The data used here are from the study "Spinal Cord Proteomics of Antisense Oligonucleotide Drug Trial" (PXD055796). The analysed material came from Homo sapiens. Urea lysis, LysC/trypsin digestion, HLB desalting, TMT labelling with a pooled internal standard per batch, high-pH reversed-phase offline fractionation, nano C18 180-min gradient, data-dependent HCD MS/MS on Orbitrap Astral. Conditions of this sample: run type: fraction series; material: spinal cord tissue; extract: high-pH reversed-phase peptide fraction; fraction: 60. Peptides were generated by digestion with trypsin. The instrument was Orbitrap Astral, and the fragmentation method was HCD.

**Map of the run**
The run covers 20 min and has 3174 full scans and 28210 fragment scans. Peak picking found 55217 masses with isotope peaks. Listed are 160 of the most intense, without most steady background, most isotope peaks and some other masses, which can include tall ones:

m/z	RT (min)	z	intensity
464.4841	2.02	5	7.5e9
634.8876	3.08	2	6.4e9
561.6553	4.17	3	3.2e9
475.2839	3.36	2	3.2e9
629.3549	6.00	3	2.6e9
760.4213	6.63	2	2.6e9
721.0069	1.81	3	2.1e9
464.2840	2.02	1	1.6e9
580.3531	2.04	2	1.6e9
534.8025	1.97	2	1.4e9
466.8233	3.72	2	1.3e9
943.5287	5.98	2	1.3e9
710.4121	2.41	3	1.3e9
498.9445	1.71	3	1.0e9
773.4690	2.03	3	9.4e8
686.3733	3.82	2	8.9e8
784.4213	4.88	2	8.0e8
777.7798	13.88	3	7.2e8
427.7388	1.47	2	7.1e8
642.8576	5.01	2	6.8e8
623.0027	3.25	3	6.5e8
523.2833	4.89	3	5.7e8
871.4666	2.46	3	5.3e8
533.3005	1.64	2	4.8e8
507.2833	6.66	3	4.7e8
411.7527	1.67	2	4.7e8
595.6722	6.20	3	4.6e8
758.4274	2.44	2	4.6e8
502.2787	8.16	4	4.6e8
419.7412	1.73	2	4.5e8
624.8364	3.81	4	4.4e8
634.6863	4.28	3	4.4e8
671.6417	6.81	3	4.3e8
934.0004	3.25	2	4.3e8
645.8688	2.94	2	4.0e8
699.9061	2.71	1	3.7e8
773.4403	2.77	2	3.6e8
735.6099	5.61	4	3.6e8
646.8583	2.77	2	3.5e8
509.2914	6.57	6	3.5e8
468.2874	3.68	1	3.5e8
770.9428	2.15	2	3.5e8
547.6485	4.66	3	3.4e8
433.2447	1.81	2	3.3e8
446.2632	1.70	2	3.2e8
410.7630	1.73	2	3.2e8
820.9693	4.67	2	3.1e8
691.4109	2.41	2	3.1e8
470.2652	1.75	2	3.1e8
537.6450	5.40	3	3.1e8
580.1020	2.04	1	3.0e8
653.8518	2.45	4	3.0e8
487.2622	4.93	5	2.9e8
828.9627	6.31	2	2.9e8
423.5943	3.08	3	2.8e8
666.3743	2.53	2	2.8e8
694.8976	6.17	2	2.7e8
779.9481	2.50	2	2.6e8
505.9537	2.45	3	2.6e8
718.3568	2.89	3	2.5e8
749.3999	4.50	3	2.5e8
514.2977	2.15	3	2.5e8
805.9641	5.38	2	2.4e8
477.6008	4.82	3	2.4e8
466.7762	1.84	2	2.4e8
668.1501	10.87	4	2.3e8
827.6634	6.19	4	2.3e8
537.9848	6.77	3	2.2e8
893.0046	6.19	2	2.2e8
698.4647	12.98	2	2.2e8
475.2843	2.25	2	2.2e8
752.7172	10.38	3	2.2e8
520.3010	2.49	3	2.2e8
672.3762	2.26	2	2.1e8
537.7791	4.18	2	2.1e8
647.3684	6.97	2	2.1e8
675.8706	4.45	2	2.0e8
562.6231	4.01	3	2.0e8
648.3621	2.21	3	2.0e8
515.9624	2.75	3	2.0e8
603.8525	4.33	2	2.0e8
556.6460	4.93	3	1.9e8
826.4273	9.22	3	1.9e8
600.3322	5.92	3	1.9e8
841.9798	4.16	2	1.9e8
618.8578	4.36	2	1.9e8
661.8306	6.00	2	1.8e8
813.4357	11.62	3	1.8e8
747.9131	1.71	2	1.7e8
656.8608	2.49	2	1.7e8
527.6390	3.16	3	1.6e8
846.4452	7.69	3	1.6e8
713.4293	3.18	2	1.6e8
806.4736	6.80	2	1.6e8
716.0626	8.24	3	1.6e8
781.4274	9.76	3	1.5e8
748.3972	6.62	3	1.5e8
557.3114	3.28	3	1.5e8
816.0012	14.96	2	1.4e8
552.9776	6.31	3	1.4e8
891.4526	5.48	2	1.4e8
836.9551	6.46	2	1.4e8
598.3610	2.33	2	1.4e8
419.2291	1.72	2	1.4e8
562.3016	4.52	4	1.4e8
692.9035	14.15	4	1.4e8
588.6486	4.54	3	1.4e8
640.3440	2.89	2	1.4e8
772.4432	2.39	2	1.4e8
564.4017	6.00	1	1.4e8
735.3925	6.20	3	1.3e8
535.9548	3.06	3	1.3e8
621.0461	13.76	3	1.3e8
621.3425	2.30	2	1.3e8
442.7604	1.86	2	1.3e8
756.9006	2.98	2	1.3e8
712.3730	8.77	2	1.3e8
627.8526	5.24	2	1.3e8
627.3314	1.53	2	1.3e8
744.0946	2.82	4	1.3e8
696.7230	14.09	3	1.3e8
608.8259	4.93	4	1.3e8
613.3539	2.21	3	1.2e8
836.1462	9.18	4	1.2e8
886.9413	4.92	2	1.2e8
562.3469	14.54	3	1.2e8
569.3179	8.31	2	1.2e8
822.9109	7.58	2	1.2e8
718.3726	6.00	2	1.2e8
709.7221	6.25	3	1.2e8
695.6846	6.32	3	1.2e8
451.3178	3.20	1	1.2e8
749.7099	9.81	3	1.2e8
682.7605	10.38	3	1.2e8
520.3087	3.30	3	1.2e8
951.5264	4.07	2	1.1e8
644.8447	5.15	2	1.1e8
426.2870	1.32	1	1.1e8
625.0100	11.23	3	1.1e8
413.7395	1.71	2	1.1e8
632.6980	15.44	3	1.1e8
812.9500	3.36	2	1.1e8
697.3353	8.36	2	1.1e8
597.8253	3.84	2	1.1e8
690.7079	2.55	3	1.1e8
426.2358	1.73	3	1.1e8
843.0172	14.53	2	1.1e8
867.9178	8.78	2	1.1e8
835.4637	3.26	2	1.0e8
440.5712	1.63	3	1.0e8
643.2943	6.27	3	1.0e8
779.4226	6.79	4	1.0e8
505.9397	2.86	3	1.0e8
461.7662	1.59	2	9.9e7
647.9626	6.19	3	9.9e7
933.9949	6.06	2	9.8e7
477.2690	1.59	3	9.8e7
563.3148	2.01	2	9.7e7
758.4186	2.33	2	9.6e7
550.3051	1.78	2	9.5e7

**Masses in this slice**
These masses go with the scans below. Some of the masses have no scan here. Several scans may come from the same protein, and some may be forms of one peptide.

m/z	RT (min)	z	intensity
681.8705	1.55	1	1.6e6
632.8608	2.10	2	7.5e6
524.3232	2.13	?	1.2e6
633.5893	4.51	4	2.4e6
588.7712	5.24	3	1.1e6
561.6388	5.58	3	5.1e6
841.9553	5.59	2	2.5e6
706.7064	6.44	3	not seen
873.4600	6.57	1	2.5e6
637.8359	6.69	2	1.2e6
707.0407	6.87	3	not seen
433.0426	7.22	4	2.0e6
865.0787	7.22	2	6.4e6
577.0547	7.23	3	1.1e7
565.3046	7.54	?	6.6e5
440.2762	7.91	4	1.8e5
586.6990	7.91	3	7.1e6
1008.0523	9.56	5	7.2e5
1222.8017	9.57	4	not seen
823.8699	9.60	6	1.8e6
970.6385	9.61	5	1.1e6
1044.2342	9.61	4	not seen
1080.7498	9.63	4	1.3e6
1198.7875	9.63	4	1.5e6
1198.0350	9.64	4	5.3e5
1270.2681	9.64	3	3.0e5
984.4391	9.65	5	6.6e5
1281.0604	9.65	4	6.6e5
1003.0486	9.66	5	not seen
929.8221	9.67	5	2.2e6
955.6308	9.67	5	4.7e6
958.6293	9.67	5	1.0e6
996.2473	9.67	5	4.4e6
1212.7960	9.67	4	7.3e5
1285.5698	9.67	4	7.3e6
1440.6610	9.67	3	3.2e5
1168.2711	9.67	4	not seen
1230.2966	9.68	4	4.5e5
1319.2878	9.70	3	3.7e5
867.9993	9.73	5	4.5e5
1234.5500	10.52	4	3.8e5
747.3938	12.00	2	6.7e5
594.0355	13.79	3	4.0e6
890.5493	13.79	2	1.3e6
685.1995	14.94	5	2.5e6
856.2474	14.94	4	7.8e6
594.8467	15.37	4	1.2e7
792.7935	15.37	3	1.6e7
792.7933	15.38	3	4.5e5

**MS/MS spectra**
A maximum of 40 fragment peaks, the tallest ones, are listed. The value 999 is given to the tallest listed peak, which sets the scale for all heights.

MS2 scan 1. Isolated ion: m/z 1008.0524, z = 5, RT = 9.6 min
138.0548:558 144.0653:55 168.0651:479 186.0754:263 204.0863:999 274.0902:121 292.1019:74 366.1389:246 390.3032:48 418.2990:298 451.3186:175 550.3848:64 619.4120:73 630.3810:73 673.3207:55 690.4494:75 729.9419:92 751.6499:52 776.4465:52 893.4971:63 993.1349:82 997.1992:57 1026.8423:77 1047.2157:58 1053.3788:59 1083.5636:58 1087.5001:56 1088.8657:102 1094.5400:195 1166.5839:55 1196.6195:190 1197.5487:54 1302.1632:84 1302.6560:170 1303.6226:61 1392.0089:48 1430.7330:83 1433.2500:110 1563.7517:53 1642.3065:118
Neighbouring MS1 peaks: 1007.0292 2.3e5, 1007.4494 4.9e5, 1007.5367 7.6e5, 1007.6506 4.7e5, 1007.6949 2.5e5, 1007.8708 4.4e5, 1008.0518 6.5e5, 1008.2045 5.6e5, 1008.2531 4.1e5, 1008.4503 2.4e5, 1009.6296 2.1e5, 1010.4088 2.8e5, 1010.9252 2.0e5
Fragment assignments: no ion series assigned
Best candidate: no reliable match

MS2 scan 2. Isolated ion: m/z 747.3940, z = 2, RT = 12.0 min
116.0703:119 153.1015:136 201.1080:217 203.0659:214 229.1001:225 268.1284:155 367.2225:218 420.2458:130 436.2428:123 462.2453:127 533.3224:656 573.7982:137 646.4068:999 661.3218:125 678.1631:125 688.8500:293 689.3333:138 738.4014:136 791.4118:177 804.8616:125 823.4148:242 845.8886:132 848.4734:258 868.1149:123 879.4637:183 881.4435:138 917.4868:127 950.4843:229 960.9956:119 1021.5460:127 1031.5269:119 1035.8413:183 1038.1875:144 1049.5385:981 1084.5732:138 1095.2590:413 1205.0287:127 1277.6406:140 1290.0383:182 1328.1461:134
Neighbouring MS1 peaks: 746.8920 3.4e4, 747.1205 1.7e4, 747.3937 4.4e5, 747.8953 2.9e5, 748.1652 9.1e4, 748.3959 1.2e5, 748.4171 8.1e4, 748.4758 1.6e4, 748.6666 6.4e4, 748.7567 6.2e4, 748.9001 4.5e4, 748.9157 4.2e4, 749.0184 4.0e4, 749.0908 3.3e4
Fragment assignments: 420.2458 (b1); 533.3224 (b2); 646.4068 (b3); 848.4734 (b5); 1049.5385 (b7); 1277.6406 (b9); 917.4868 (b6-18); 1031.5269 (b7-18); 1021.5460 (a7); 738.4014 (precursor-18(2+)); 203.0659 (internal SD); 229.1001 (internal PM)
Best candidate: (+304.21)-DLISDSNPMVV - very high, 99%
From: AP-1 complex subunit beta-1 (AP1B1, Q10567)

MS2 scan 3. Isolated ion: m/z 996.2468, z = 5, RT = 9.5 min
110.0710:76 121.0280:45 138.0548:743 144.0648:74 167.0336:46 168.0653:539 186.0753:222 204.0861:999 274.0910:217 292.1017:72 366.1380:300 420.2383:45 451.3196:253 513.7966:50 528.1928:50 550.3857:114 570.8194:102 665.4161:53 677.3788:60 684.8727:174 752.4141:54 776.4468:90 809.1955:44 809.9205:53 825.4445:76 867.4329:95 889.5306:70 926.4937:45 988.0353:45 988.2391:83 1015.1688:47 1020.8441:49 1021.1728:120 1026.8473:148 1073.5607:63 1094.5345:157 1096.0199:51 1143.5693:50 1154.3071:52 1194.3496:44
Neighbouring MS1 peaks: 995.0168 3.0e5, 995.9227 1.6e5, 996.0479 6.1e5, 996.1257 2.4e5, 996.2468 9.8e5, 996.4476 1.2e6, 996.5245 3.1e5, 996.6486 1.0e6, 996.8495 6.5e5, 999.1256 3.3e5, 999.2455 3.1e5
Fragment assignments: 451.3196 (y1); 550.3857 (y2); 665.4161 (y3); 825.4445 (y4); 926.4937 (y5); 1073.5607 (y6); 420.2383 (b1); 677.3788 (b4); 776.4468 (b5); 889.5306 (b6); 513.7966 (b7(2+)); 570.8194 (b8(2+)); 684.8727 (b10(2+)); 809.9205 (b12(2+)); 867.4329 (b13(2+)); 138.0548 (oxonium HexNAc fragment); 144.0648 (oxonium HexNAc fragment); 168.0653 (oxonium HexNAc-2H2O); 186.0753 (oxonium HexNAc-H2O); 204.0861 (oxonium HexNAc); 366.1380 (oxonium HexHexNAc); 528.1928 (oxonium Hex2HexNAc); 1026.8473 (Y0(3+)); 1094.5345 (Y1(3+)); 110.0710 (Imm-H)
Best candidate: (+304.21)-DGSIVIHNLDYSDNGTFTC(+57.02)DVK(+304.21), glycosylated (about 1899 Da of glycan, composition uncertain) - high, 90%
From: Myelin protein P0 (MPZ, P25189)

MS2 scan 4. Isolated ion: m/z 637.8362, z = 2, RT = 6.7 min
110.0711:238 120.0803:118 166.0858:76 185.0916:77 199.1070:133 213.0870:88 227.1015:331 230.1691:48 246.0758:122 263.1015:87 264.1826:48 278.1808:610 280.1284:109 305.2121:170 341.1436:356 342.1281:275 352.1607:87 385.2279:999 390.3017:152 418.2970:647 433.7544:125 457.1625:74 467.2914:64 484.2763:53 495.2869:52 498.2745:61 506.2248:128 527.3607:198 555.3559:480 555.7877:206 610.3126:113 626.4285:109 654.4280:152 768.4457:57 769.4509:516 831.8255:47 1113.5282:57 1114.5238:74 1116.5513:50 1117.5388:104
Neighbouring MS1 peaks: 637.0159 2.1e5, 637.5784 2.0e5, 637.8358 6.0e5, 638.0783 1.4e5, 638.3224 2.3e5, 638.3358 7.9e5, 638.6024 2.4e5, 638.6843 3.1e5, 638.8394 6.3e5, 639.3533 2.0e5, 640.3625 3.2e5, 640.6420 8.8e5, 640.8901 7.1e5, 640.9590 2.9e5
Fragment assignments: 166.0858 (y1); 280.1284 (y2); 506.2248 (y4); 418.2970 (b1); 555.3559 (b2); 654.4280 (b3); 769.4509 (b4); 385.2279 (b4(2+)); 433.7544 (b5(2+)); 498.2745 (b6(2+)); 263.1015 (y2-17); 390.3017 (a1); 527.3607 (a2); 626.4285 (a3); 185.0916 (internal DP-28); 199.1070 (internal PE-28); 213.0870 (internal DP); 227.1015 (internal PE); 341.1436 (internal PEN); 342.1281 (internal DPE); 352.1607 (internal HVD); 110.0711 (Imm-H); 120.0803 (Imm-F); 305.2121 (whole tag)
Best candidate: (+304.21)-LHVDPENF - very high, 99%
From: Hemoglobin subunit beta (HBB, P68871) (or a close relative)

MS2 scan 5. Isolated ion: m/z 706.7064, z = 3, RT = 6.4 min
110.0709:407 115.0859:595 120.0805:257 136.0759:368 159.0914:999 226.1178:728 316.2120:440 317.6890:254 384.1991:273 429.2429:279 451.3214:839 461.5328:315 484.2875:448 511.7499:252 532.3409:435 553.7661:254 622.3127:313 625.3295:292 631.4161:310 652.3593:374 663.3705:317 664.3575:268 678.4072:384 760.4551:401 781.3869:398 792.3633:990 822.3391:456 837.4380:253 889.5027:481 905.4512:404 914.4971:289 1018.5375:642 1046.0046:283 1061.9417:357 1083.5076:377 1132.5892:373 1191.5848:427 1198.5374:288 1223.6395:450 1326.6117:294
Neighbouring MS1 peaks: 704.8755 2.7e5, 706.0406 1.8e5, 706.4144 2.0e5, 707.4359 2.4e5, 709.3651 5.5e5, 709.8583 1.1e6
Fragment assignments: 451.3214 (y1); 429.2429 (y5(2+)); 914.4971 (y6); 792.3633 (b5); 905.4512 (b6); 1018.5375 (b7); 110.0709 (Imm-H); 159.0914 (Imm-W)
Best candidate: (+304.21)-GEEN(+0.98)GLLWGPDGHK(+304.21) - moderate, 75%; or anything else - very low, 25%
From: KN motif and ankyrin repeat domain-containing protein 4 (KANK4, Q5T7N3), if the peptide is right

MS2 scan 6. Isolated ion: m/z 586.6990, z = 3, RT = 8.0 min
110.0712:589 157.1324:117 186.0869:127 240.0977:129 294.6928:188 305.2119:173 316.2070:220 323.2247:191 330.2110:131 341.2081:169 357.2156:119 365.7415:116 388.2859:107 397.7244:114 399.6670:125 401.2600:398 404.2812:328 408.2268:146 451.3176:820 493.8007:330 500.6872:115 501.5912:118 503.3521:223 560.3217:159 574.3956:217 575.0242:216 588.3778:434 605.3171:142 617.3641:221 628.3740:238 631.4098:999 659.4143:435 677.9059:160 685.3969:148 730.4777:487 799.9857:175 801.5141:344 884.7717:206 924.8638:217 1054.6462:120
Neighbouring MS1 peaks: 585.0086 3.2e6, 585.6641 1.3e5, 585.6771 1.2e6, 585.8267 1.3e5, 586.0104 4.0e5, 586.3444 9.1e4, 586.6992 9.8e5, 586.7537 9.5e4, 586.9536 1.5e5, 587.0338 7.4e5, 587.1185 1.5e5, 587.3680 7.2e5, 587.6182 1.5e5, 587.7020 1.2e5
Fragment assignments: 451.3176 (y1); 588.3778 (y2); 294.6928 (y2(2+)); 659.4143 (y3); 330.2110 (y3(2+)); 628.3740 (y10(2+)); 677.9059 (y11(2+)); 404.2812 (b1); 503.3521 (b2); 631.4098 (b4); 730.4777 (b5); 801.5141 (b6); 186.0869 (internal AN); 110.0712 (Imm-H); 305.2119 (whole tag)
Best candidate: (+304.21)-VVAGVANALAHK(+304.21) - very high, 99%
From: Hemoglobin subunit beta (HBB, P68871) (or a close relative)

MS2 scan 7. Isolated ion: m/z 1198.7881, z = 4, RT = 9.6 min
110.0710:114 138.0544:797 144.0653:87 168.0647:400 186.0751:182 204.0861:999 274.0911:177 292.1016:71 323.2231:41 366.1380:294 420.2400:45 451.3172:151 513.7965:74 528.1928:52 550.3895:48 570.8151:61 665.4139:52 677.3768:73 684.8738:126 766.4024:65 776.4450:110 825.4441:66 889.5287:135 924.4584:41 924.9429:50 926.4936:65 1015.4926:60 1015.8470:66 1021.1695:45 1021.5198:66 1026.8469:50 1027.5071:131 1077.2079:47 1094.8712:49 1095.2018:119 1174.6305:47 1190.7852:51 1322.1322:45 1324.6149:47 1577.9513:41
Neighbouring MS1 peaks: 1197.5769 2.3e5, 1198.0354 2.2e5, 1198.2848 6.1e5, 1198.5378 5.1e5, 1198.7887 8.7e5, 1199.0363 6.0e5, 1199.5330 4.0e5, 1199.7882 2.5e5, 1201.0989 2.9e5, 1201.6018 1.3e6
Fragment assignments: no ion series assigned
Best candidate: not identified

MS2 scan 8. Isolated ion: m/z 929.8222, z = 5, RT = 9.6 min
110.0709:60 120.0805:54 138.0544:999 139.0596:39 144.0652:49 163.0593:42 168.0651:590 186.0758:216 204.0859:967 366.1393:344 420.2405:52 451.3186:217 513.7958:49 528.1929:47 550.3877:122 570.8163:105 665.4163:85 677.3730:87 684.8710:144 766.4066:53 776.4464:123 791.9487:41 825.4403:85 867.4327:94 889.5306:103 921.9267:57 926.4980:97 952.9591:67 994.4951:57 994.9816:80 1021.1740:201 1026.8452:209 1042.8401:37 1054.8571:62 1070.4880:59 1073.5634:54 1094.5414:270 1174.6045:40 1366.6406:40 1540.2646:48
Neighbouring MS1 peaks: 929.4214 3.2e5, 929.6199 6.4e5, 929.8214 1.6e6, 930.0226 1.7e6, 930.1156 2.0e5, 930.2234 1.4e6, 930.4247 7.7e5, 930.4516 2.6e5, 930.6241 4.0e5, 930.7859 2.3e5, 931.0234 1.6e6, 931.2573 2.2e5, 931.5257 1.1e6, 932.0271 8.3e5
Fragment assignments: 451.3186 (y1); 550.3877 (y2); 665.4163 (y3); 825.4403 (y4); 926.4980 (y5); 1073.5634 (y6); 1174.6045 (y7); 420.2405 (b1); 677.3730 (b4); 776.4464 (b5); 889.5306 (b6); 513.7958 (b7(2+)); 570.8163 (b8(2+)); 684.8710 (b10(2+)); 766.4066 (b11(2+)); 867.4327 (b13(2+)); 952.9591 (b15(2+)); 994.4951 (b16-18(2+)); 994.9816 (b16-17(2+)); 138.0544 (oxonium HexNAc fragment); 144.0652 (oxonium HexNAc fragment); 168.0651 (oxonium HexNAc-2H2O); 186.0758 (oxonium HexNAc-H2O); 204.0859 (oxonium HexNAc); 366.1393 (oxonium HexHexNAc); 528.1929 (oxonium Hex2HexNAc); 1026.8452 (Y0(3+)); 1094.5414 (Y1(3+)); 110.0709 (Imm-H); 120.0805 (Imm-F); 139.0596 (oxonium HexNAc fragment M+1)
Best candidate: (+304.21)-DGSIVIHNLDYSDNGTFTC(+57.02)DVK(+304.21), glycosylated (about 1566 Da of glycan, composition uncertain), taking the precursor as the M+1 isotope peak - high, 90%
From: Myelin protein P0 (MPZ, P25189)

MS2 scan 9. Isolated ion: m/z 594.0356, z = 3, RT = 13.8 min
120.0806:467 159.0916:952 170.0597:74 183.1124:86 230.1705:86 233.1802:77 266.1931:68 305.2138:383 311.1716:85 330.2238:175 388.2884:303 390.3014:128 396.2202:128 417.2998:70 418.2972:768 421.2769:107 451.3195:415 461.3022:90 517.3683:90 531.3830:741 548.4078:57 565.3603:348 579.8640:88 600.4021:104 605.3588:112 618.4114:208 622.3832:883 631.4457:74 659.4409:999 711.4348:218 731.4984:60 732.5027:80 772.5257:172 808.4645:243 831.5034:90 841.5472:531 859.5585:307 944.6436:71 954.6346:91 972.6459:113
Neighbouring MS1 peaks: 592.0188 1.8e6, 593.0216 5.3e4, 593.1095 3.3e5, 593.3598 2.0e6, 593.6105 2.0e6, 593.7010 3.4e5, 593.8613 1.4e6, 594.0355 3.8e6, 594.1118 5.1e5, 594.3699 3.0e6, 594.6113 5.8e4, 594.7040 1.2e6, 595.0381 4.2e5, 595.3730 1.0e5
Fragment assignments: 451.3195 (y1); 565.3603 (y2); 622.3832 (y3); 808.4645 (y4); 418.2972 (b1); 531.3830 (b2); 659.4409 (b3); 772.5257 (b4); 859.5585 (b5); 972.6459 (b6); 605.3588 (y3-17); 396.2202 (y4-17(2+)); 841.5472 (b5-18); 954.6346 (b6-18); 390.3014 (a1); 631.4457 (a3); 944.6436 (a6); 159.0916 (Imm-W); 305.2138 (whole tag)
Best candidate: (+304.21)-LLQISLWGNK(+304.21) - very high, 99%
From: Damage-control phosphatase ARMT1 (ARMT1, Q9H993)

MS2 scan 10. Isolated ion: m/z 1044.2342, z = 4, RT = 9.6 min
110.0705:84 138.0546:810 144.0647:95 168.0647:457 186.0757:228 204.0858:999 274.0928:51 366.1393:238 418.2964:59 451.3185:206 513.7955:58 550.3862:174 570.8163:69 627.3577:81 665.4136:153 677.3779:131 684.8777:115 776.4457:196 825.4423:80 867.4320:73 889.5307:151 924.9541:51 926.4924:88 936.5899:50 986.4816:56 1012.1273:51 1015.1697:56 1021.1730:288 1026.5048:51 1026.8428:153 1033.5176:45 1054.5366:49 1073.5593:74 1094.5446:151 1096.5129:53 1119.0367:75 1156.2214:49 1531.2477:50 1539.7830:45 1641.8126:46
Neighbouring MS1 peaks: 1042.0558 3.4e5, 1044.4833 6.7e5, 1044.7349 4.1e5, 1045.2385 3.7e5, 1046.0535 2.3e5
Fragment assignments: 451.3185 (y1); 550.3862 (y2); 665.4136 (y3); 825.4423 (y4); 926.4924 (y5); 1073.5593 (y6); 677.3779 (b4); 776.4457 (b5); 889.5307 (b6); 513.7955 (b7(2+)); 570.8163 (b8(2+)); 627.3577 (b9(2+)); 684.8777 (b10(2+)); 867.4320 (b13(2+)); 1119.0367 (b18-17(2+)); 138.0546 (oxonium HexNAc fragment); 144.0647 (oxonium HexNAc fragment); 168.0647 (oxonium HexNAc-2H2O); 186.0757 (oxonium HexNAc-H2O); 204.0858 (oxonium HexNAc); 366.1393 (oxonium HexHexNAc); 1026.8428 (Y0(3+)); 1094.5446 (Y1(3+)); 110.0705 (Imm-H)
Best candidate: (+304.21)-DGSIVIHNLDYSDNGTFTC(+57.02)DVK(+304.21), glycosylated (about 1095 Da of glycan, composition uncertain) - high, 90%
From: Myelin protein P0 (MPZ, P25189)

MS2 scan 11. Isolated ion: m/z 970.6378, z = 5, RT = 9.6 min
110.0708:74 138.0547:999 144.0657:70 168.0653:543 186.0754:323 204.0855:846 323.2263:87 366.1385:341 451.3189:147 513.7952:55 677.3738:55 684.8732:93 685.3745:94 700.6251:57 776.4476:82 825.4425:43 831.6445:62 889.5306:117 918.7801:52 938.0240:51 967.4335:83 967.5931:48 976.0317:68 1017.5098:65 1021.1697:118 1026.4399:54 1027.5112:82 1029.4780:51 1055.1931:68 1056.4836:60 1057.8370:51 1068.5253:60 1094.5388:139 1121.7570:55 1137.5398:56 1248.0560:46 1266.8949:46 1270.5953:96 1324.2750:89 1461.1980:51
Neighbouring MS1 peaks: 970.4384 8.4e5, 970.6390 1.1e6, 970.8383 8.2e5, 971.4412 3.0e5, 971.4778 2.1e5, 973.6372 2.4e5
Fragment assignments: 451.3189 (y1); 825.4425 (y4); 677.3738 (b4); 776.4476 (b5); 889.5306 (b6); 513.7952 (b7(2+)); 684.8732 (b10(2+)); 1068.5253 (b17-17(2+)); 138.0547 (oxonium HexNAc fragment); 144.0657 (oxonium HexNAc fragment); 168.0653 (oxonium HexNAc-2H2O); 186.0754 (oxonium HexNAc-H2O); 204.0855 (oxonium HexNAc); 366.1385 (oxonium HexHexNAc); 1094.5388 (Y1(3+)); 1324.2750 (Y5(3+)); 110.0708 (Imm-H); 685.3745 (b10(2+) M+1)
Best candidate: (+304.21)-DGSIVIHNLDYSDNGTFTC(+57.02)DVK(+304.21) with an N-glycan of about 1769 Da, composition not settled, taking the precursor as the M+2 isotope peak - high, 90%
From: Myelin protein P0 (MPZ, P25189)

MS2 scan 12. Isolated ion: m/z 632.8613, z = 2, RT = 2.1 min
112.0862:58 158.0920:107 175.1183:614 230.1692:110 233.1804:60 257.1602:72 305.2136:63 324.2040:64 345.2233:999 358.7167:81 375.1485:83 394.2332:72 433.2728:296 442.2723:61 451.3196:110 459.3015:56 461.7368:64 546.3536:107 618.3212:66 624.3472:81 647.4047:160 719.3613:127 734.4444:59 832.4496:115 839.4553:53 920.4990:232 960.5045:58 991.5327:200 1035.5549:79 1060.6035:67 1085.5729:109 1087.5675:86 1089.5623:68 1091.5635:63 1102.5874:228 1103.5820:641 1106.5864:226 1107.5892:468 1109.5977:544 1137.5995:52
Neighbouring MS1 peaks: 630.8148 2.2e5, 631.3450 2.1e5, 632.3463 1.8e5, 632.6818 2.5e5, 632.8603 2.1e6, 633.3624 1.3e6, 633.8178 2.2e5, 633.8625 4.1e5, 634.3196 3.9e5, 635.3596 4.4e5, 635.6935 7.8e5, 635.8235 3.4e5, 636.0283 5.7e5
Fragment assignments: 175.1183 (y1); 345.2233 (y3); 618.3212 (y6); 719.3613 (y7); 832.4496 (y8); 433.2728 (b1); 546.3536 (b2); 647.4047 (b3); 734.4444 (b4); 920.4990 (b6); 991.5327 (b7); 158.0920 (y1-17); 257.1602 (y2-17); 624.3472 (precursor-17(2+)); 375.1485 (internal TSAD); 112.0862 (Imm-R-17); 305.2136 (whole tag)
Best candidate: (+304.21)-QITSADAVR - very high, 99%
From: Echinoderm microtubule-associated protein-like 2 (EML2, O95834)

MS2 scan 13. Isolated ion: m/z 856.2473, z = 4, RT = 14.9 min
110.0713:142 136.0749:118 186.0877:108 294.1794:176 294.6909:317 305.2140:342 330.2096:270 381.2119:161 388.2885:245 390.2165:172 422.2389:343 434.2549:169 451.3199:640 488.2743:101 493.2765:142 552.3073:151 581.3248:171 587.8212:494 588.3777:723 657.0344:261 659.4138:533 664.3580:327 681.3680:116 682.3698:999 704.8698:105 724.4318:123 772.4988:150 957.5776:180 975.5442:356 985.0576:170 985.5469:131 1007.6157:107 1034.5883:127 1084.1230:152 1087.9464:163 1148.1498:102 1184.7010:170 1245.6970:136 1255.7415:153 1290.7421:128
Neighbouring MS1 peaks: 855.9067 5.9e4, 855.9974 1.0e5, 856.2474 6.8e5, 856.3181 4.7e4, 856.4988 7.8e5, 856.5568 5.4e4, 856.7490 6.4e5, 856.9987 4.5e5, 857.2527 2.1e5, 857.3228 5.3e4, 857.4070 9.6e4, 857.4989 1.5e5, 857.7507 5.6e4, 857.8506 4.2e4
Against scan 6, this peptide measures about 1663.88 Da heavier. Shared peaks include scan 6's y1, y2, y2(2+), y3 and y3(2+).
Fragment assignments: 451.3199 (y1); 588.3777 (y2); 294.6909 (y2(2+)); 659.4138 (y3); 330.2096 (y3(2+)); 772.4988 (y4); 957.5776 (y6); 1184.7010 (y9); 1255.7415 (y10); 1007.6157 (y14(2+)); 434.2549 (b1); 581.3248 (b2); 682.3698 (b3); 975.5442 (b6); 985.0576 (b12(2+)); 1034.5883 (b13(2+)); 1084.1230 (b14(2+)); 1148.1498 (b16(2+)); 664.3580 (b3-18); 186.0877 (internal AN); 294.1794 (internal PPV); 422.2389 (internal PPVQ); 493.2765 (internal PPVQA); 724.4318 (internal YQK(+304.21)); 110.0713 (Imm-H); 136.0749 (Imm-Y); 305.2140 (whole tag)
Best candidate: (+304.21)-EFTPPVQAAYQK(+304.21)VVAGVANALAHK(+304.21) - very high, 99%
From: Hemoglobin subunit beta (HBB, P68871) (or a close relative)

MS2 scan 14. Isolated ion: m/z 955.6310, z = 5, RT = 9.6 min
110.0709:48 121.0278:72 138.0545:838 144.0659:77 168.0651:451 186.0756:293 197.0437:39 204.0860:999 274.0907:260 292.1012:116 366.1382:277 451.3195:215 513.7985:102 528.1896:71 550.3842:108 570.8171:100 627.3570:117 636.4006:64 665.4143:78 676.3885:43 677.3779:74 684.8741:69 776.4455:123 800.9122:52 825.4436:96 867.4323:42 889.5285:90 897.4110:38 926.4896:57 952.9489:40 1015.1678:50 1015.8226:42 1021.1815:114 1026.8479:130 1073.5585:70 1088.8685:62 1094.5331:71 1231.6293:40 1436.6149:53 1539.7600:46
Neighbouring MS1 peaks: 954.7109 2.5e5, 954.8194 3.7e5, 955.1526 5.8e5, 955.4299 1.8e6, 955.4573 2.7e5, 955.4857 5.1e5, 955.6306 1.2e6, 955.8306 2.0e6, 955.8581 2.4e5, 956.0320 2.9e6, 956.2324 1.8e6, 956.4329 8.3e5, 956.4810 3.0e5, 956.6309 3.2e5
Fragment assignments: 451.3195 (y1); 550.3842 (y2); 665.4143 (y3); 825.4436 (y4); 926.4896 (y5); 1073.5585 (y6); 1231.6293 (y8); 677.3779 (b4); 776.4455 (b5); 889.5285 (b6); 513.7985 (b7(2+)); 570.8171 (b8(2+)); 627.3570 (b9(2+)); 684.8741 (b10(2+)); 867.4323 (b13(2+)); 800.9122 (b12-18(2+)); 138.0545 (oxonium HexNAc fragment); 144.0659 (oxonium HexNAc fragment); 168.0651 (oxonium HexNAc-2H2O); 186.0756 (oxonium HexNAc-H2O); 204.0860 (oxonium HexNAc); 366.1382 (oxonium HexHexNAc); 528.1896 (oxonium Hex2HexNAc); 952.9489 (Y4(4+)); 1026.8479 (Y0(3+)); 1094.5331 (Y1(3+)); 1539.7600 (Y0(2+)); 110.0709 (Imm-H)
Best candidate: (+304.21)-DGSIVIHNLDYSDNGTFTC(+57.02)DVK(+304.21) plus an N-glycan near 1696 Da; its composition is open - high, 90%
From: Myelin protein P0 (MPZ, P25189)

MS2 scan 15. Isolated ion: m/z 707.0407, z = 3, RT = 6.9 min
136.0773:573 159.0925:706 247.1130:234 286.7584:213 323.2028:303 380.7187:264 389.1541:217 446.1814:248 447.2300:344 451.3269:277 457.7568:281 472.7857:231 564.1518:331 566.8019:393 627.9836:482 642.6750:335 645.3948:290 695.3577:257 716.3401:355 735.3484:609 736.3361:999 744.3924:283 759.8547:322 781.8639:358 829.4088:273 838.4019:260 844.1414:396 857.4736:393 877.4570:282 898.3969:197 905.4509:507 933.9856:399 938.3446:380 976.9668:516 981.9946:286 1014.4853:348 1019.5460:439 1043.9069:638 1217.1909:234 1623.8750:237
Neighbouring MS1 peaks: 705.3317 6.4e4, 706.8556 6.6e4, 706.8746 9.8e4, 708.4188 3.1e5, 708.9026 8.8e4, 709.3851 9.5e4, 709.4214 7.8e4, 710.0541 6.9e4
Fragment assignments: no ion series assigned
Best candidate: unassigned

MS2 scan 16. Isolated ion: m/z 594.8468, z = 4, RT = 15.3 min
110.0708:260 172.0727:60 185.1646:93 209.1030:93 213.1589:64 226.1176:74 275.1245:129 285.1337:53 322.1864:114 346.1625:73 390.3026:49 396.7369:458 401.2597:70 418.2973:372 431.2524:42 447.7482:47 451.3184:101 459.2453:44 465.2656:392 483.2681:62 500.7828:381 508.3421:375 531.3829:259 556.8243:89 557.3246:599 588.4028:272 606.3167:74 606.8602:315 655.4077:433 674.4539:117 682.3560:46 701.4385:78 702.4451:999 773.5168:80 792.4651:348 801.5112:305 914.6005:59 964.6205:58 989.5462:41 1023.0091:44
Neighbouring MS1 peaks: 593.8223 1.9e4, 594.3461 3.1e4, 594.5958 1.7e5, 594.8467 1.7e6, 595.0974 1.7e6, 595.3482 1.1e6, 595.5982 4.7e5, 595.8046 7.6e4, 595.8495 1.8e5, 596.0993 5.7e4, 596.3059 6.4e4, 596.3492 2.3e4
Fragment assignments: 451.3184 (y1); 508.3421 (y2); 655.4077 (y3); 792.4651 (y4); 396.7369 (y4(2+)); 465.2656 (y5(2+)); 500.7828 (y6(2+)); 557.3246 (y7(2+)); 606.8602 (y8(2+)); 682.3560 (y9(2+)); 418.2973 (b1); 531.3829 (b2); 588.4028 (b3); 702.4451 (b4); 801.5112 (b5); 914.6005 (b6); 390.3026 (a1); 674.4539 (a4); 773.5168 (a5); 172.0727 (internal GN); 185.1646 (internal VL-28); 209.1030 (internal AH); 213.1589 (internal VL); 275.1245 (internal HH); 285.1337 (internal HF); 322.1864 (internal LAH); 346.1625 (internal AHH); 459.2453 (internal LAHH); 110.0708 (Imm-H)
Best candidate: (+304.21)-LLGNVLVC(+47.98)VLAHHFGK(+304.21) - high, 90%
From: Hemoglobin subunit beta (HBB, P68871) (or a close relative)

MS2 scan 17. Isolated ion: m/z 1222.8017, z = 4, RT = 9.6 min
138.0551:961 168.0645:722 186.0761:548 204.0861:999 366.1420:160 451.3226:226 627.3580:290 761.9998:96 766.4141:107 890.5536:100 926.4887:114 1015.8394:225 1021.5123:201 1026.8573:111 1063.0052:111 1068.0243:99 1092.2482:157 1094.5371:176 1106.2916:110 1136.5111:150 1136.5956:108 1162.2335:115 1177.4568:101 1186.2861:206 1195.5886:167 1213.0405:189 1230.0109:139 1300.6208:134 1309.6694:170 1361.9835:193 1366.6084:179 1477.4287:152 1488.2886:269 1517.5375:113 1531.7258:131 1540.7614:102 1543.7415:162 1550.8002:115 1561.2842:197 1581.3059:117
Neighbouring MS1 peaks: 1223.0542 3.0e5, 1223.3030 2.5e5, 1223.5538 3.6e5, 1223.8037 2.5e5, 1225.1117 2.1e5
Fragment assignments: no ion series assigned
Best candidate: unidentified

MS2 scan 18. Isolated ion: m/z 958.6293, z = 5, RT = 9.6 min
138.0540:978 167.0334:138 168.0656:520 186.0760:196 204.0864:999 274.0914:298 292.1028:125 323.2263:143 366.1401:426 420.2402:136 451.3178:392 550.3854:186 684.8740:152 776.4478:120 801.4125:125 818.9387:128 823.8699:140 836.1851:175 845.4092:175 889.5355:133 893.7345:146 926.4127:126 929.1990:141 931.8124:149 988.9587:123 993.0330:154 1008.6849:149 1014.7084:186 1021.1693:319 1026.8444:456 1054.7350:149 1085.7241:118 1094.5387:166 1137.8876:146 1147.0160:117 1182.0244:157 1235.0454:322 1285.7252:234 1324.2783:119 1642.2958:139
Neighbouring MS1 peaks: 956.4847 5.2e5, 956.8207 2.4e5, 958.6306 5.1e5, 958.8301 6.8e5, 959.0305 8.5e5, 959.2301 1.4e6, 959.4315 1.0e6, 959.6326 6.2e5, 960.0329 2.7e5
Fragment assignments: 451.3178 (y1); 550.3854 (y2); 420.2402 (b1); 776.4478 (b5); 889.5355 (b6); 684.8740 (b10(2+)); 801.4125 (b12-17(2+)); 138.0540 (oxonium HexNAc fragment); 168.0656 (oxonium HexNAc-2H2O); 186.0760 (oxonium HexNAc-H2O); 204.0864 (oxonium HexNAc); 274.0914 (oxonium NeuAc-H2O); 292.1028 (oxonium NeuAc); 366.1401 (oxonium HexHexNAc); 1026.8444 (Y0(3+)); 1094.5387 (Y1(3+)); 1324.2783 (Y5(3+))
Best candidate: (+304.21)-DGSIVIHNLDYSDN(+1710.60)GTFTC(+57.02)DVK(+304.21) - high, 90%
From: Myelin protein P0 (MPZ, P25189)

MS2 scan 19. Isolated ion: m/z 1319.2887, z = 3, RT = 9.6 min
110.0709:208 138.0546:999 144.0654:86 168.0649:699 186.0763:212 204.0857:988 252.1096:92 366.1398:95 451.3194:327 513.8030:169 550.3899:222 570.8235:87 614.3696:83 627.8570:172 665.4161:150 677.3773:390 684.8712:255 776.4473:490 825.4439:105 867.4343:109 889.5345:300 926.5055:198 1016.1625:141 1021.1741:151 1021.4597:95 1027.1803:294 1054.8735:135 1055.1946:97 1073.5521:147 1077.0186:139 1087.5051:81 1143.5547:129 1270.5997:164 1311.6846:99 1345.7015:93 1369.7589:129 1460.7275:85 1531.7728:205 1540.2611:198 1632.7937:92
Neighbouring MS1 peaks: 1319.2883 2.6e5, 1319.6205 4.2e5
Fragment assignments: no ion series assigned
Best candidate: unknown

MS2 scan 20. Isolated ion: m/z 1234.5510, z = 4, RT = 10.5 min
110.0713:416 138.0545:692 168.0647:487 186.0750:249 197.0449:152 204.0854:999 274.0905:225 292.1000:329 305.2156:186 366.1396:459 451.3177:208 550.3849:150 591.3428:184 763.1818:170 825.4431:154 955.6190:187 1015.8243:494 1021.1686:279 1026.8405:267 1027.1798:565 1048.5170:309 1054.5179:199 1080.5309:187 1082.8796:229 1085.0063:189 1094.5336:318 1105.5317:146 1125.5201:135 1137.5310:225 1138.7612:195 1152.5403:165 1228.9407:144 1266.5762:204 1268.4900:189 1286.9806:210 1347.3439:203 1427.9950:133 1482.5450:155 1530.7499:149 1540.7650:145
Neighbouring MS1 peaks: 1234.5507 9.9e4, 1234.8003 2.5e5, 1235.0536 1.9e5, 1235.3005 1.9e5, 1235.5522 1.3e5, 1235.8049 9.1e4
Fragment assignments: no ion series assigned
Best candidate: unassigned

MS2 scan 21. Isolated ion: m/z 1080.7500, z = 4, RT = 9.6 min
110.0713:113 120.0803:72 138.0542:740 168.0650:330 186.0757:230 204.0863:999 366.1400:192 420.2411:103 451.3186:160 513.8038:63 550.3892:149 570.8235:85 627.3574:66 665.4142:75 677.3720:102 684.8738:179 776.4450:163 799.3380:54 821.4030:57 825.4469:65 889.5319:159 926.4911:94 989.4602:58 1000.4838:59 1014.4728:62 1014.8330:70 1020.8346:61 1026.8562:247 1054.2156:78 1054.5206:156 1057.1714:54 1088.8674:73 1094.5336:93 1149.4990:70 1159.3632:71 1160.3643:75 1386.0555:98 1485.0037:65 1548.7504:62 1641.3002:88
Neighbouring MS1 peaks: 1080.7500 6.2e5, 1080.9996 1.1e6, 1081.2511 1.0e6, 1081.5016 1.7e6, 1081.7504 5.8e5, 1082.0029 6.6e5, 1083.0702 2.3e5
Fragment assignments: 451.3186 (y1); 550.3892 (y2); 665.4142 (y3); 825.4469 (y4); 926.4911 (y5); 420.2411 (b1); 677.3720 (b4); 776.4450 (b5); 889.5319 (b6); 513.8038 (b7(2+)); 570.8235 (b8(2+)); 627.3574 (b9(2+)); 684.8738 (b10(2+)); 138.0542 (oxonium HexNAc fragment); 168.0650 (oxonium HexNAc-2H2O); 186.0757 (oxonium HexNAc-H2O); 204.0863 (oxonium HexNAc); 366.1400 (oxonium HexHexNAc); 1026.8562 (Y0(3+)); 1094.5336 (Y1(3+)); 1641.3002 (Y1(2+)); 110.0713 (Imm-H); 120.0803 (Imm-F)
Best candidate: (+304.21)-DGSIVIHNLDYSDN(+1241.45)GTFTC(+57.02)DVK(+304.21) - high, 90%
From: Myelin protein P0 (MPZ, P25189)

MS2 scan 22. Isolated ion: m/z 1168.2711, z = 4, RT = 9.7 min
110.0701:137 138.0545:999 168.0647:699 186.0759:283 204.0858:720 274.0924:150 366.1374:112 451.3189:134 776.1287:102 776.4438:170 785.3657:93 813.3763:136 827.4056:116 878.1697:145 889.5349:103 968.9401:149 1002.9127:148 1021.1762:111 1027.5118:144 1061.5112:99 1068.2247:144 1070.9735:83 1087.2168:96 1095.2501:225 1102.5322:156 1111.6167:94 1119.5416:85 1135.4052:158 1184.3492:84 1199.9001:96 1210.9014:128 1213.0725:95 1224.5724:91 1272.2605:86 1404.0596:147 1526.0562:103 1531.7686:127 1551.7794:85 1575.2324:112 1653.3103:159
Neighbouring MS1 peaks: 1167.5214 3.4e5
Fragment assignments: no ion series assigned
Best candidate: no reliable match

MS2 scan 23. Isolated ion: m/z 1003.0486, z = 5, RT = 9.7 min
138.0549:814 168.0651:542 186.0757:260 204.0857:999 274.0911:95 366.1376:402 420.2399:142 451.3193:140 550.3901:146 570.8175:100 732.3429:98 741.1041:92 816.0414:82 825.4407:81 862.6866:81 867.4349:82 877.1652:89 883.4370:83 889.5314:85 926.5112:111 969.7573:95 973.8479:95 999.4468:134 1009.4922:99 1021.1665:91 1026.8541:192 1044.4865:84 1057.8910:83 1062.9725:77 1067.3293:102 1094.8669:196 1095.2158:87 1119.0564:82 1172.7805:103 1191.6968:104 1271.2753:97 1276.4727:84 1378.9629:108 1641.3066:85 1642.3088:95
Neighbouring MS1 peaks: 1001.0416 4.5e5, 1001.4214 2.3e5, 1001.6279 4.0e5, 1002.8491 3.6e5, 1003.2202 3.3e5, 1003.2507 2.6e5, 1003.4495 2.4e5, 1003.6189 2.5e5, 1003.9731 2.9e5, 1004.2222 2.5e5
Fragment assignments: 451.3193 (y1); 550.3901 (y2); 825.4407 (y4); 420.2399 (b1); 889.5314 (b6); 570.8175 (b8(2+)); 867.4349 (b13(2+)); 138.0549 (oxonium HexNAc fragment); 168.0651 (oxonium HexNAc-2H2O); 186.0757 (oxonium HexNAc-H2O); 204.0857 (oxonium HexNAc); 366.1376 (oxonium HexHexNAc); 1026.8541 (Y0(3+)); 1641.3066 (Y1(2+))
Best candidate: (+304.21)-DGSIVIHNLDYSDNGTFTC(+57.02)DVK(+304.21) plus an N-glycan near 1931 Da; its composition is open, taking the precursor as the M+2 isotope peak - high, 90%
From: Myelin protein P0 (MPZ, P25189)

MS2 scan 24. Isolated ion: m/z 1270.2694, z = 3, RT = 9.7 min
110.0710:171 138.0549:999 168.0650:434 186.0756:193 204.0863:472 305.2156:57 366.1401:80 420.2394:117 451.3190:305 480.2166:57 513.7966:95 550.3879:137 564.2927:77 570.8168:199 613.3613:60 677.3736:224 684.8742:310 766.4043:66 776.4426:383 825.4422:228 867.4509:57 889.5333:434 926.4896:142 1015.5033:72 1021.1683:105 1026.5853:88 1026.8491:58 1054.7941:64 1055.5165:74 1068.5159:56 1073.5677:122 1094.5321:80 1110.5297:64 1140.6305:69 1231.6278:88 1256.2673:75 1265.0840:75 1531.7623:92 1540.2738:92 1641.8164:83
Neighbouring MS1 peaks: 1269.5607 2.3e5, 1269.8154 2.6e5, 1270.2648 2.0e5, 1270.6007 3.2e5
Fragment assignments: 451.3190 (y1); 550.3879 (y2); 825.4422 (y4); 926.4896 (y5); 1073.5677 (y6); 1231.6278 (y8); 420.2394 (b1); 564.2927 (b3); 677.3736 (b4); 776.4426 (b5); 889.5333 (b6); 1026.5853 (b7); 513.7966 (b7(2+)); 1140.6305 (b8); 570.8168 (b8(2+)); 684.8742 (b10(2+)); 766.4043 (b11(2+)); 1265.0840 (b20(2+)); 1068.5159 (b17-17(2+)); 138.0549 (oxonium HexNAc fragment); 168.0650 (oxonium HexNAc-2H2O); 186.0756 (oxonium HexNAc-H2O); 204.0863 (oxonium HexNAc); 366.1401 (oxonium HexHexNAc); 1026.8491 (Y0(3+)); 1094.5321 (Y1(3+)); 480.2166 (internal HNLD); 110.0710 (Imm-H); 305.2156 (whole tag)
Best candidate: (+304.21)-DGSIVIHNLDYSDN(+730.26)GTFTC(+57.02)DVK(+304.21) - high, 90%
From: Myelin protein P0 (MPZ, P25189)

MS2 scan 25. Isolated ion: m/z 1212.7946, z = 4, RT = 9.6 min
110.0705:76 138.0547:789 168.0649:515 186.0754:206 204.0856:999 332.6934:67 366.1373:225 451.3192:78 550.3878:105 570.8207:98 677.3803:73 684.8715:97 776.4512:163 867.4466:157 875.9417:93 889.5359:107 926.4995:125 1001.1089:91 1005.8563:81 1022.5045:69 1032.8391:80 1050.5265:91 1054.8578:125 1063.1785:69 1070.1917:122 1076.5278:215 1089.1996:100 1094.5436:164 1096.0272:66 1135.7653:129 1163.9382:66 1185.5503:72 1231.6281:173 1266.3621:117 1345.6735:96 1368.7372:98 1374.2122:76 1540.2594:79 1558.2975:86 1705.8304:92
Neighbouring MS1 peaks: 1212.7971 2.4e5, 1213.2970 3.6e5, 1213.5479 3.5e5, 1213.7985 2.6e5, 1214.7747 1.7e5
Fragment assignments: no ion series assigned
Best candidate: unknown

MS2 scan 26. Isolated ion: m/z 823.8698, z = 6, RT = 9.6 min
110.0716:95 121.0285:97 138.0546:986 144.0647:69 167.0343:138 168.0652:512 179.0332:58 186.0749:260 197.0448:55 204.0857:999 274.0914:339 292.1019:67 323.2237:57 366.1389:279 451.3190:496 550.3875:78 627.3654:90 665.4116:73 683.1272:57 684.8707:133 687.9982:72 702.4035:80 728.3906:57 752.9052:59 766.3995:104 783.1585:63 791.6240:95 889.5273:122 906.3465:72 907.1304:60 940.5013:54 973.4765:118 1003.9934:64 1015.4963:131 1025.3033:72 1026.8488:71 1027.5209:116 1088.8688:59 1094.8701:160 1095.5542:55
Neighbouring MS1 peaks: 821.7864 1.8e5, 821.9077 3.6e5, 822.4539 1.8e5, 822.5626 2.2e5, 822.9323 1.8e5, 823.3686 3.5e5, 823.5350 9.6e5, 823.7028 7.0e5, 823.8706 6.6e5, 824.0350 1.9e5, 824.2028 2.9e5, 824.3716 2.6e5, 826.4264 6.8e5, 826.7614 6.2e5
Fragment assignments: no ion series assigned
Best candidate: none found

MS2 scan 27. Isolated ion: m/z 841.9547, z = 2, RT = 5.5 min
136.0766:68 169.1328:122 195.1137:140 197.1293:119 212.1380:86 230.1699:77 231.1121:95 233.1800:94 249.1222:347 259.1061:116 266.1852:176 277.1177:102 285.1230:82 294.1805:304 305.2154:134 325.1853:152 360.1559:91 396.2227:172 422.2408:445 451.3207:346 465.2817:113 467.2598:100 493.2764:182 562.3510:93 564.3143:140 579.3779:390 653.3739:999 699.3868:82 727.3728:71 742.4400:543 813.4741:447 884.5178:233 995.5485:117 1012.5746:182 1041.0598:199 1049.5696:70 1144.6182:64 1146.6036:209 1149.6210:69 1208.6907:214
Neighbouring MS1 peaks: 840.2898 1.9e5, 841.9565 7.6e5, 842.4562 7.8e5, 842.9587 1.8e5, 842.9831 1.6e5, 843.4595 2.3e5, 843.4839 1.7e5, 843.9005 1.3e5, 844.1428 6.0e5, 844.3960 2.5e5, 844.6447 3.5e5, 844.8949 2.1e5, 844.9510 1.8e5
Fragment assignments: 451.3207 (y1); 579.3779 (y2); 742.4400 (y3); 813.4741 (y4); 884.5178 (y5); 1012.5746 (y6); 1208.6907 (y8); 653.3739 (y9(2+)); 277.1177 (b2); 562.3510 (y2-17); 995.5485 (y6-17); 259.1061 (b2-18); 360.1559 (b3-18); 249.1222 (a2); 169.1328 (internal PV-28); 195.1137 (internal PP); 197.1293 (internal PV); 294.1805 (internal PPV); 325.1853 (internal PVQ); 396.2227 (internal PVQA); 422.2408 (internal PPVQ); 467.2598 (internal PVQAA); 493.2764 (internal PPVQA); 564.3143 (internal PPVQAA); 136.0766 (Imm-Y); 305.2154 (whole tag)
Best candidate: EFTPPVQAAYQK(+304.21) - very high, 99%
From: Hemoglobin subunit beta (HBB, P68871) (or a close relative)

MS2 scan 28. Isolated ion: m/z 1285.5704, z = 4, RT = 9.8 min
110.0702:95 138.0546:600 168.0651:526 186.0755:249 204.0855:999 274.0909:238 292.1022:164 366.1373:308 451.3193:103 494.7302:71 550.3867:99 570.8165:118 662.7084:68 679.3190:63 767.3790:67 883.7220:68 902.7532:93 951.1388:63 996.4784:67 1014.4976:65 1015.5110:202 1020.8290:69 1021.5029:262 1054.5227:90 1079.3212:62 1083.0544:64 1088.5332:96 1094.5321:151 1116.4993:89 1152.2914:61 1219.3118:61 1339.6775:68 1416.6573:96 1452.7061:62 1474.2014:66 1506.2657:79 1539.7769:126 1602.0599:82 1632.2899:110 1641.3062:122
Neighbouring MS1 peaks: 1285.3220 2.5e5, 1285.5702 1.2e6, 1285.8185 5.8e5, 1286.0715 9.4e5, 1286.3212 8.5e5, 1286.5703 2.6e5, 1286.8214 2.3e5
Fragment assignments: no ion series assigned
Best candidate: unassigned

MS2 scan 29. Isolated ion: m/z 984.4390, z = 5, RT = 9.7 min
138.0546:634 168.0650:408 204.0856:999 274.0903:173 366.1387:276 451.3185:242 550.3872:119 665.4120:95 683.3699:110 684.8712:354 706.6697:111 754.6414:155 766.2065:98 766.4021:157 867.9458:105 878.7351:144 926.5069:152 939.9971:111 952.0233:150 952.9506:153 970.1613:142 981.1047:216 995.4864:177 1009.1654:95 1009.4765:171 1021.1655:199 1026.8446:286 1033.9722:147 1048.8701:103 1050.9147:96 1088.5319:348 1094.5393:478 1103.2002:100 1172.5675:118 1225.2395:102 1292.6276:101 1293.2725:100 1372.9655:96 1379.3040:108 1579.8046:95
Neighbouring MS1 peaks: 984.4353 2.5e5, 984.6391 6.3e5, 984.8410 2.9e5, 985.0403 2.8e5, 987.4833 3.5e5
Fragment assignments: 451.3185 (y1); 550.3872 (y2); 665.4120 (y3); 684.8712 (b10(2+)); 766.4021 (b11(2+)); 1292.6276 (y20-18(2+)); 138.0546 (oxonium HexNAc fragment); 168.0650 (oxonium HexNAc-2H2O); 204.0856 (oxonium HexNAc); 274.0903 (oxonium NeuAc-H2O); 366.1387 (oxonium HexHexNAc); 1026.8446 (Y0(3+)); 1094.5393 (Y1(3+))
Best candidate: (+304.21)-DGSIVIHNLDYSDNGTFTC(+57.02)DVK(+304.21), glycosylated (about 1840 Da of glycan, composition uncertain) - high, 90%
From: Myelin protein P0 (MPZ, P25189)

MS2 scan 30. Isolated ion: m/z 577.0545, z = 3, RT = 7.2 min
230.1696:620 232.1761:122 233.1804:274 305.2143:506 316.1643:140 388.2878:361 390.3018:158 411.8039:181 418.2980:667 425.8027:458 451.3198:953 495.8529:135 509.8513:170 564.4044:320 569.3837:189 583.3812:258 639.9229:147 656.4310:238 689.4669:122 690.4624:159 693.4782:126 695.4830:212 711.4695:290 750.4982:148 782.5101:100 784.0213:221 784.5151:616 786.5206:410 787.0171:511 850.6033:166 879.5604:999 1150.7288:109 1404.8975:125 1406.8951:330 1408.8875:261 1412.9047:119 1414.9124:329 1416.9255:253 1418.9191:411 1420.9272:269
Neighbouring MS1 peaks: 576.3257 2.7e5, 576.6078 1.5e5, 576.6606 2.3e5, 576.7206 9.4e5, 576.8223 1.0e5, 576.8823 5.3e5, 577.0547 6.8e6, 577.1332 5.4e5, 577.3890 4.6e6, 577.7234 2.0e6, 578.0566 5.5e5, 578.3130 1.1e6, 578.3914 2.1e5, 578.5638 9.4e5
Fragment assignments: 451.3198 (y1); 564.4044 (y2); 711.4695 (y3); 782.5101 (y4); 879.5604 (y5); 656.4310 (y6(2+)); 418.2980 (b1); 850.6033 (b2); 425.8027 (b2(2+)); 509.8513 (b4(2+)); 583.3812 (b5(2+)); 639.9229 (b6(2+)); 390.3018 (a1); 316.1643 (internal PAF); 305.2143 (whole tag)
Best candidate: (+304.21)-LK(+304.21)PAFIK(+304.21) - high, 90%

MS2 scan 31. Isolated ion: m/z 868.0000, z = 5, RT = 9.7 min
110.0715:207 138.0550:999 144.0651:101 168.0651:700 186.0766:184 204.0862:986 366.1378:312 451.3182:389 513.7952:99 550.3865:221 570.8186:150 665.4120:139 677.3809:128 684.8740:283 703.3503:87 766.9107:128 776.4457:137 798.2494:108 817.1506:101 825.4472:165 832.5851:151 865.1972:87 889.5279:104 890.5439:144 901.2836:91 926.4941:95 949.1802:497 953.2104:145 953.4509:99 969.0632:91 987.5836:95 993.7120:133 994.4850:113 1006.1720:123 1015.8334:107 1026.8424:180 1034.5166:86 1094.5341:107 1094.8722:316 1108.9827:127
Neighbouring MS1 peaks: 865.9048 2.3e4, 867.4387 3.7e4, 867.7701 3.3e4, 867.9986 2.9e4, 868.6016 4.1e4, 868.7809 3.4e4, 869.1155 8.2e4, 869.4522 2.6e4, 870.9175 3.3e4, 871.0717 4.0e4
Fragment assignments: 451.3182 (y1); 550.3865 (y2); 665.4120 (y3); 825.4472 (y4); 926.4941 (y5); 677.3809 (b4); 776.4457 (b5); 889.5279 (b6); 513.7952 (b7(2+)); 570.8186 (b8(2+)); 684.8740 (b10(2+)); 994.4850 (b16-18(2+)); 138.0550 (oxonium HexNAc fragment); 144.0651 (oxonium HexNAc fragment); 168.0651 (oxonium HexNAc-2H2O); 186.0766 (oxonium HexNAc-H2O); 204.0862 (oxonium HexNAc); 366.1378 (oxonium HexHexNAc); 1026.8424 (Y0(3+)); 1094.5341 (Y1(3+)); 110.0715 (Imm-H); 1094.8722 (Y1(3+) M+1)
Best candidate: (+304.21)-DGSIVIHNLDYSDNGTFTC(+57.02)DVK(+304.21) carrying about 1257 Da of N-glycan of unsettled composition - high, 90%
From: Myelin protein P0 (MPZ, P25189)

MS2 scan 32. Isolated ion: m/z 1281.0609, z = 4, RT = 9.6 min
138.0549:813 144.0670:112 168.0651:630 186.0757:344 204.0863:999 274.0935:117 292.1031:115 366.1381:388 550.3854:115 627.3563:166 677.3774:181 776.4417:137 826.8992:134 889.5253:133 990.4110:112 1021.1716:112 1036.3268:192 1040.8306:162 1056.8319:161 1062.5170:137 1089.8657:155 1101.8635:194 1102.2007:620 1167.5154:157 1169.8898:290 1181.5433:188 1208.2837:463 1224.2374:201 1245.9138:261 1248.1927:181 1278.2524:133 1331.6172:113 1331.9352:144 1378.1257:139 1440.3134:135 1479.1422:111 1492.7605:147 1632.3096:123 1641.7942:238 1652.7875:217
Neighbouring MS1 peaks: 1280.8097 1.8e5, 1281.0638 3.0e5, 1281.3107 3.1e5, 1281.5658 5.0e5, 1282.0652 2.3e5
Fragment assignments: no ion series assigned
Best candidate: no confident match

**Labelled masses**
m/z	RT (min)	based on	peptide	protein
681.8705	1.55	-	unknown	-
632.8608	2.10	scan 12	(+304.21)-QITSADAVR	EML2
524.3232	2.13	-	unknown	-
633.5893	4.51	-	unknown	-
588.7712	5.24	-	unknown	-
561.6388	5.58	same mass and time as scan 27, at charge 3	EFTPPVQAAYQK(+304.21)	HBB (or a close relative)
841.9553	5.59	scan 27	EFTPPVQAAYQK(+304.21)	HBB (or a close relative)
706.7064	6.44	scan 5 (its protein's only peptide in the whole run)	(+304.21)-GEEN(+0.98)GLLWGPDGHK(+304.21) (uncertain)	KANK4, if the peptide is right (rests on one peptide)
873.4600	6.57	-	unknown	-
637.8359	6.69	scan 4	(+304.21)-LHVDPENF	HBB (or a close relative)
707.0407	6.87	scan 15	unknown	-
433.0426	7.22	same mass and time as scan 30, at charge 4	(+304.21)-LK(+304.21)PAFIK(+304.21)	-
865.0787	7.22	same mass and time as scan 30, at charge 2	(+304.21)-LK(+304.21)PAFIK(+304.21)	-
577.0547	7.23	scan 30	(+304.21)-LK(+304.21)PAFIK(+304.21)	-
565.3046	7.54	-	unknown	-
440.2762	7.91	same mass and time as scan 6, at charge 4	(+304.21)-VVAGVANALAHK(+304.21)	HBB (or a close relative)
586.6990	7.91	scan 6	(+304.21)-VVAGVANALAHK(+304.21)	HBB (or a close relative)
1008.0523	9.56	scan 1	unknown	-
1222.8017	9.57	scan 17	unknown	-
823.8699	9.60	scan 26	unknown	-
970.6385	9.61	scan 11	(+304.21)-DGSIVIHNLDYSDNGTFTC(+57.02)DVK(+304.21) plus an N-glycan near 1769 Da; its composition is open, taking the precursor as the M+2 isotope peak	MPZ
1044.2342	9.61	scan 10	(+304.21)-DGSIVIHNLDYSDNGTFTC(+57.02)DVK(+304.21) with an N-glycan of about 1095 Da, composition not settled	MPZ
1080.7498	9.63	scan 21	(+304.21)-DGSIVIHNLDYSDN(+1241.45)GTFTC(+57.02)DVK(+304.21)	MPZ
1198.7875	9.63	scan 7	unknown	-
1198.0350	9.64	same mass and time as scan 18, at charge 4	(+304.21)-DGSIVIHNLDYSDN(+1710.60)GTFTC(+57.02)DVK(+304.21)	MPZ
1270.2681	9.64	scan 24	(+304.21)-DGSIVIHNLDYSDN(+730.26)GTFTC(+57.02)DVK(+304.21)	MPZ
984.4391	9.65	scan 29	(+304.21)-DGSIVIHNLDYSDNGTFTC(+57.02)DVK(+304.21) plus an N-glycan near 1840 Da; its composition is open	MPZ
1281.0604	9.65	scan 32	unknown	-
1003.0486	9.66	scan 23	(+304.21)-DGSIVIHNLDYSDNGTFTC(+57.02)DVK(+304.21) with an N-glycan of about 1931 Da, composition not settled, taking the precursor as the M+2 isotope peak	MPZ
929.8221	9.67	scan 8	(+304.21)-DGSIVIHNLDYSDNGTFTC(+57.02)DVK(+304.21), glycosylated (about 1566 Da of glycan, composition uncertain), taking the precursor as the M+1 isotope peak	MPZ
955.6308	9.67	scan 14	(+304.21)-DGSIVIHNLDYSDNGTFTC(+57.02)DVK(+304.21) with an N-glycan of about 1696 Da, composition not settled	MPZ
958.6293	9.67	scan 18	(+304.21)-DGSIVIHNLDYSDN(+1710.60)GTFTC(+57.02)DVK(+304.21)	MPZ
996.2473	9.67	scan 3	(+304.21)-DGSIVIHNLDYSDNGTFTC(+57.02)DVK(+304.21) carrying about 1899 Da of N-glycan of unsettled composition	MPZ
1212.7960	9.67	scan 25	unknown	-
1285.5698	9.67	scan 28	unknown	-
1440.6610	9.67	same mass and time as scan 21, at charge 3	(+304.21)-DGSIVIHNLDYSDN(+1241.45)GTFTC(+57.02)DVK(+304.21)	MPZ
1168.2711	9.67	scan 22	unknown	-
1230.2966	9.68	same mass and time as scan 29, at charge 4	(+304.21)-DGSIVIHNLDYSDNGTFTC(+57.02)DVK(+304.21), glycosylated (about 1840 Da of glycan, composition uncertain)	MPZ
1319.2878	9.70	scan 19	unknown	-
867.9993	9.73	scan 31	(+304.21)-DGSIVIHNLDYSDNGTFTC(+57.02)DVK(+304.21) plus an N-glycan near 1257 Da; its composition is open	MPZ
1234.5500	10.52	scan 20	unknown	-
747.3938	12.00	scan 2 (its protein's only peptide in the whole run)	(+304.21)-DLISDSNPMVV	AP1B1 (rests on one peptide)
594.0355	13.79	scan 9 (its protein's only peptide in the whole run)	(+304.21)-LLQISLWGNK(+304.21)	ARMT1 (rests on one peptide)
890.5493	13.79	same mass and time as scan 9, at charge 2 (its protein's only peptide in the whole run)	(+304.21)-LLQISLWGNK(+304.21)	ARMT1 (rests on one peptide)
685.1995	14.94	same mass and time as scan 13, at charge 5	(+304.21)-EFTPPVQAAYQK(+304.21)VVAGVANALAHK(+304.21)	HBB (or a close relative)
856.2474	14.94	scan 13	(+304.21)-EFTPPVQAAYQK(+304.21)VVAGVANALAHK(+304.21)	HBB (or a close relative)
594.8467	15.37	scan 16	(+304.21)-LLGNVLVC(+47.98)VLAHHFGK(+304.21)	HBB (or a close relative)
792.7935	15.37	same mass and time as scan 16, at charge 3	(+304.21)-LLGNVLVC(+47.98)VLAHHFGK(+304.21)	HBB (or a close relative)
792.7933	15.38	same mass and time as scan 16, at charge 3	(+304.21)-LLGNVLVC(+47.98)VLAHHFGK(+304.21)	HBB (or a close relative)

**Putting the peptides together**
- Scans 4, 6, 13, 16 and 27: 5 peptides of Hemoglobin subunit beta (HBB, P68871). These scans cover residues 97-104 and 106-145 of its 147 residues. 2 of the peptides could also come from a close relative.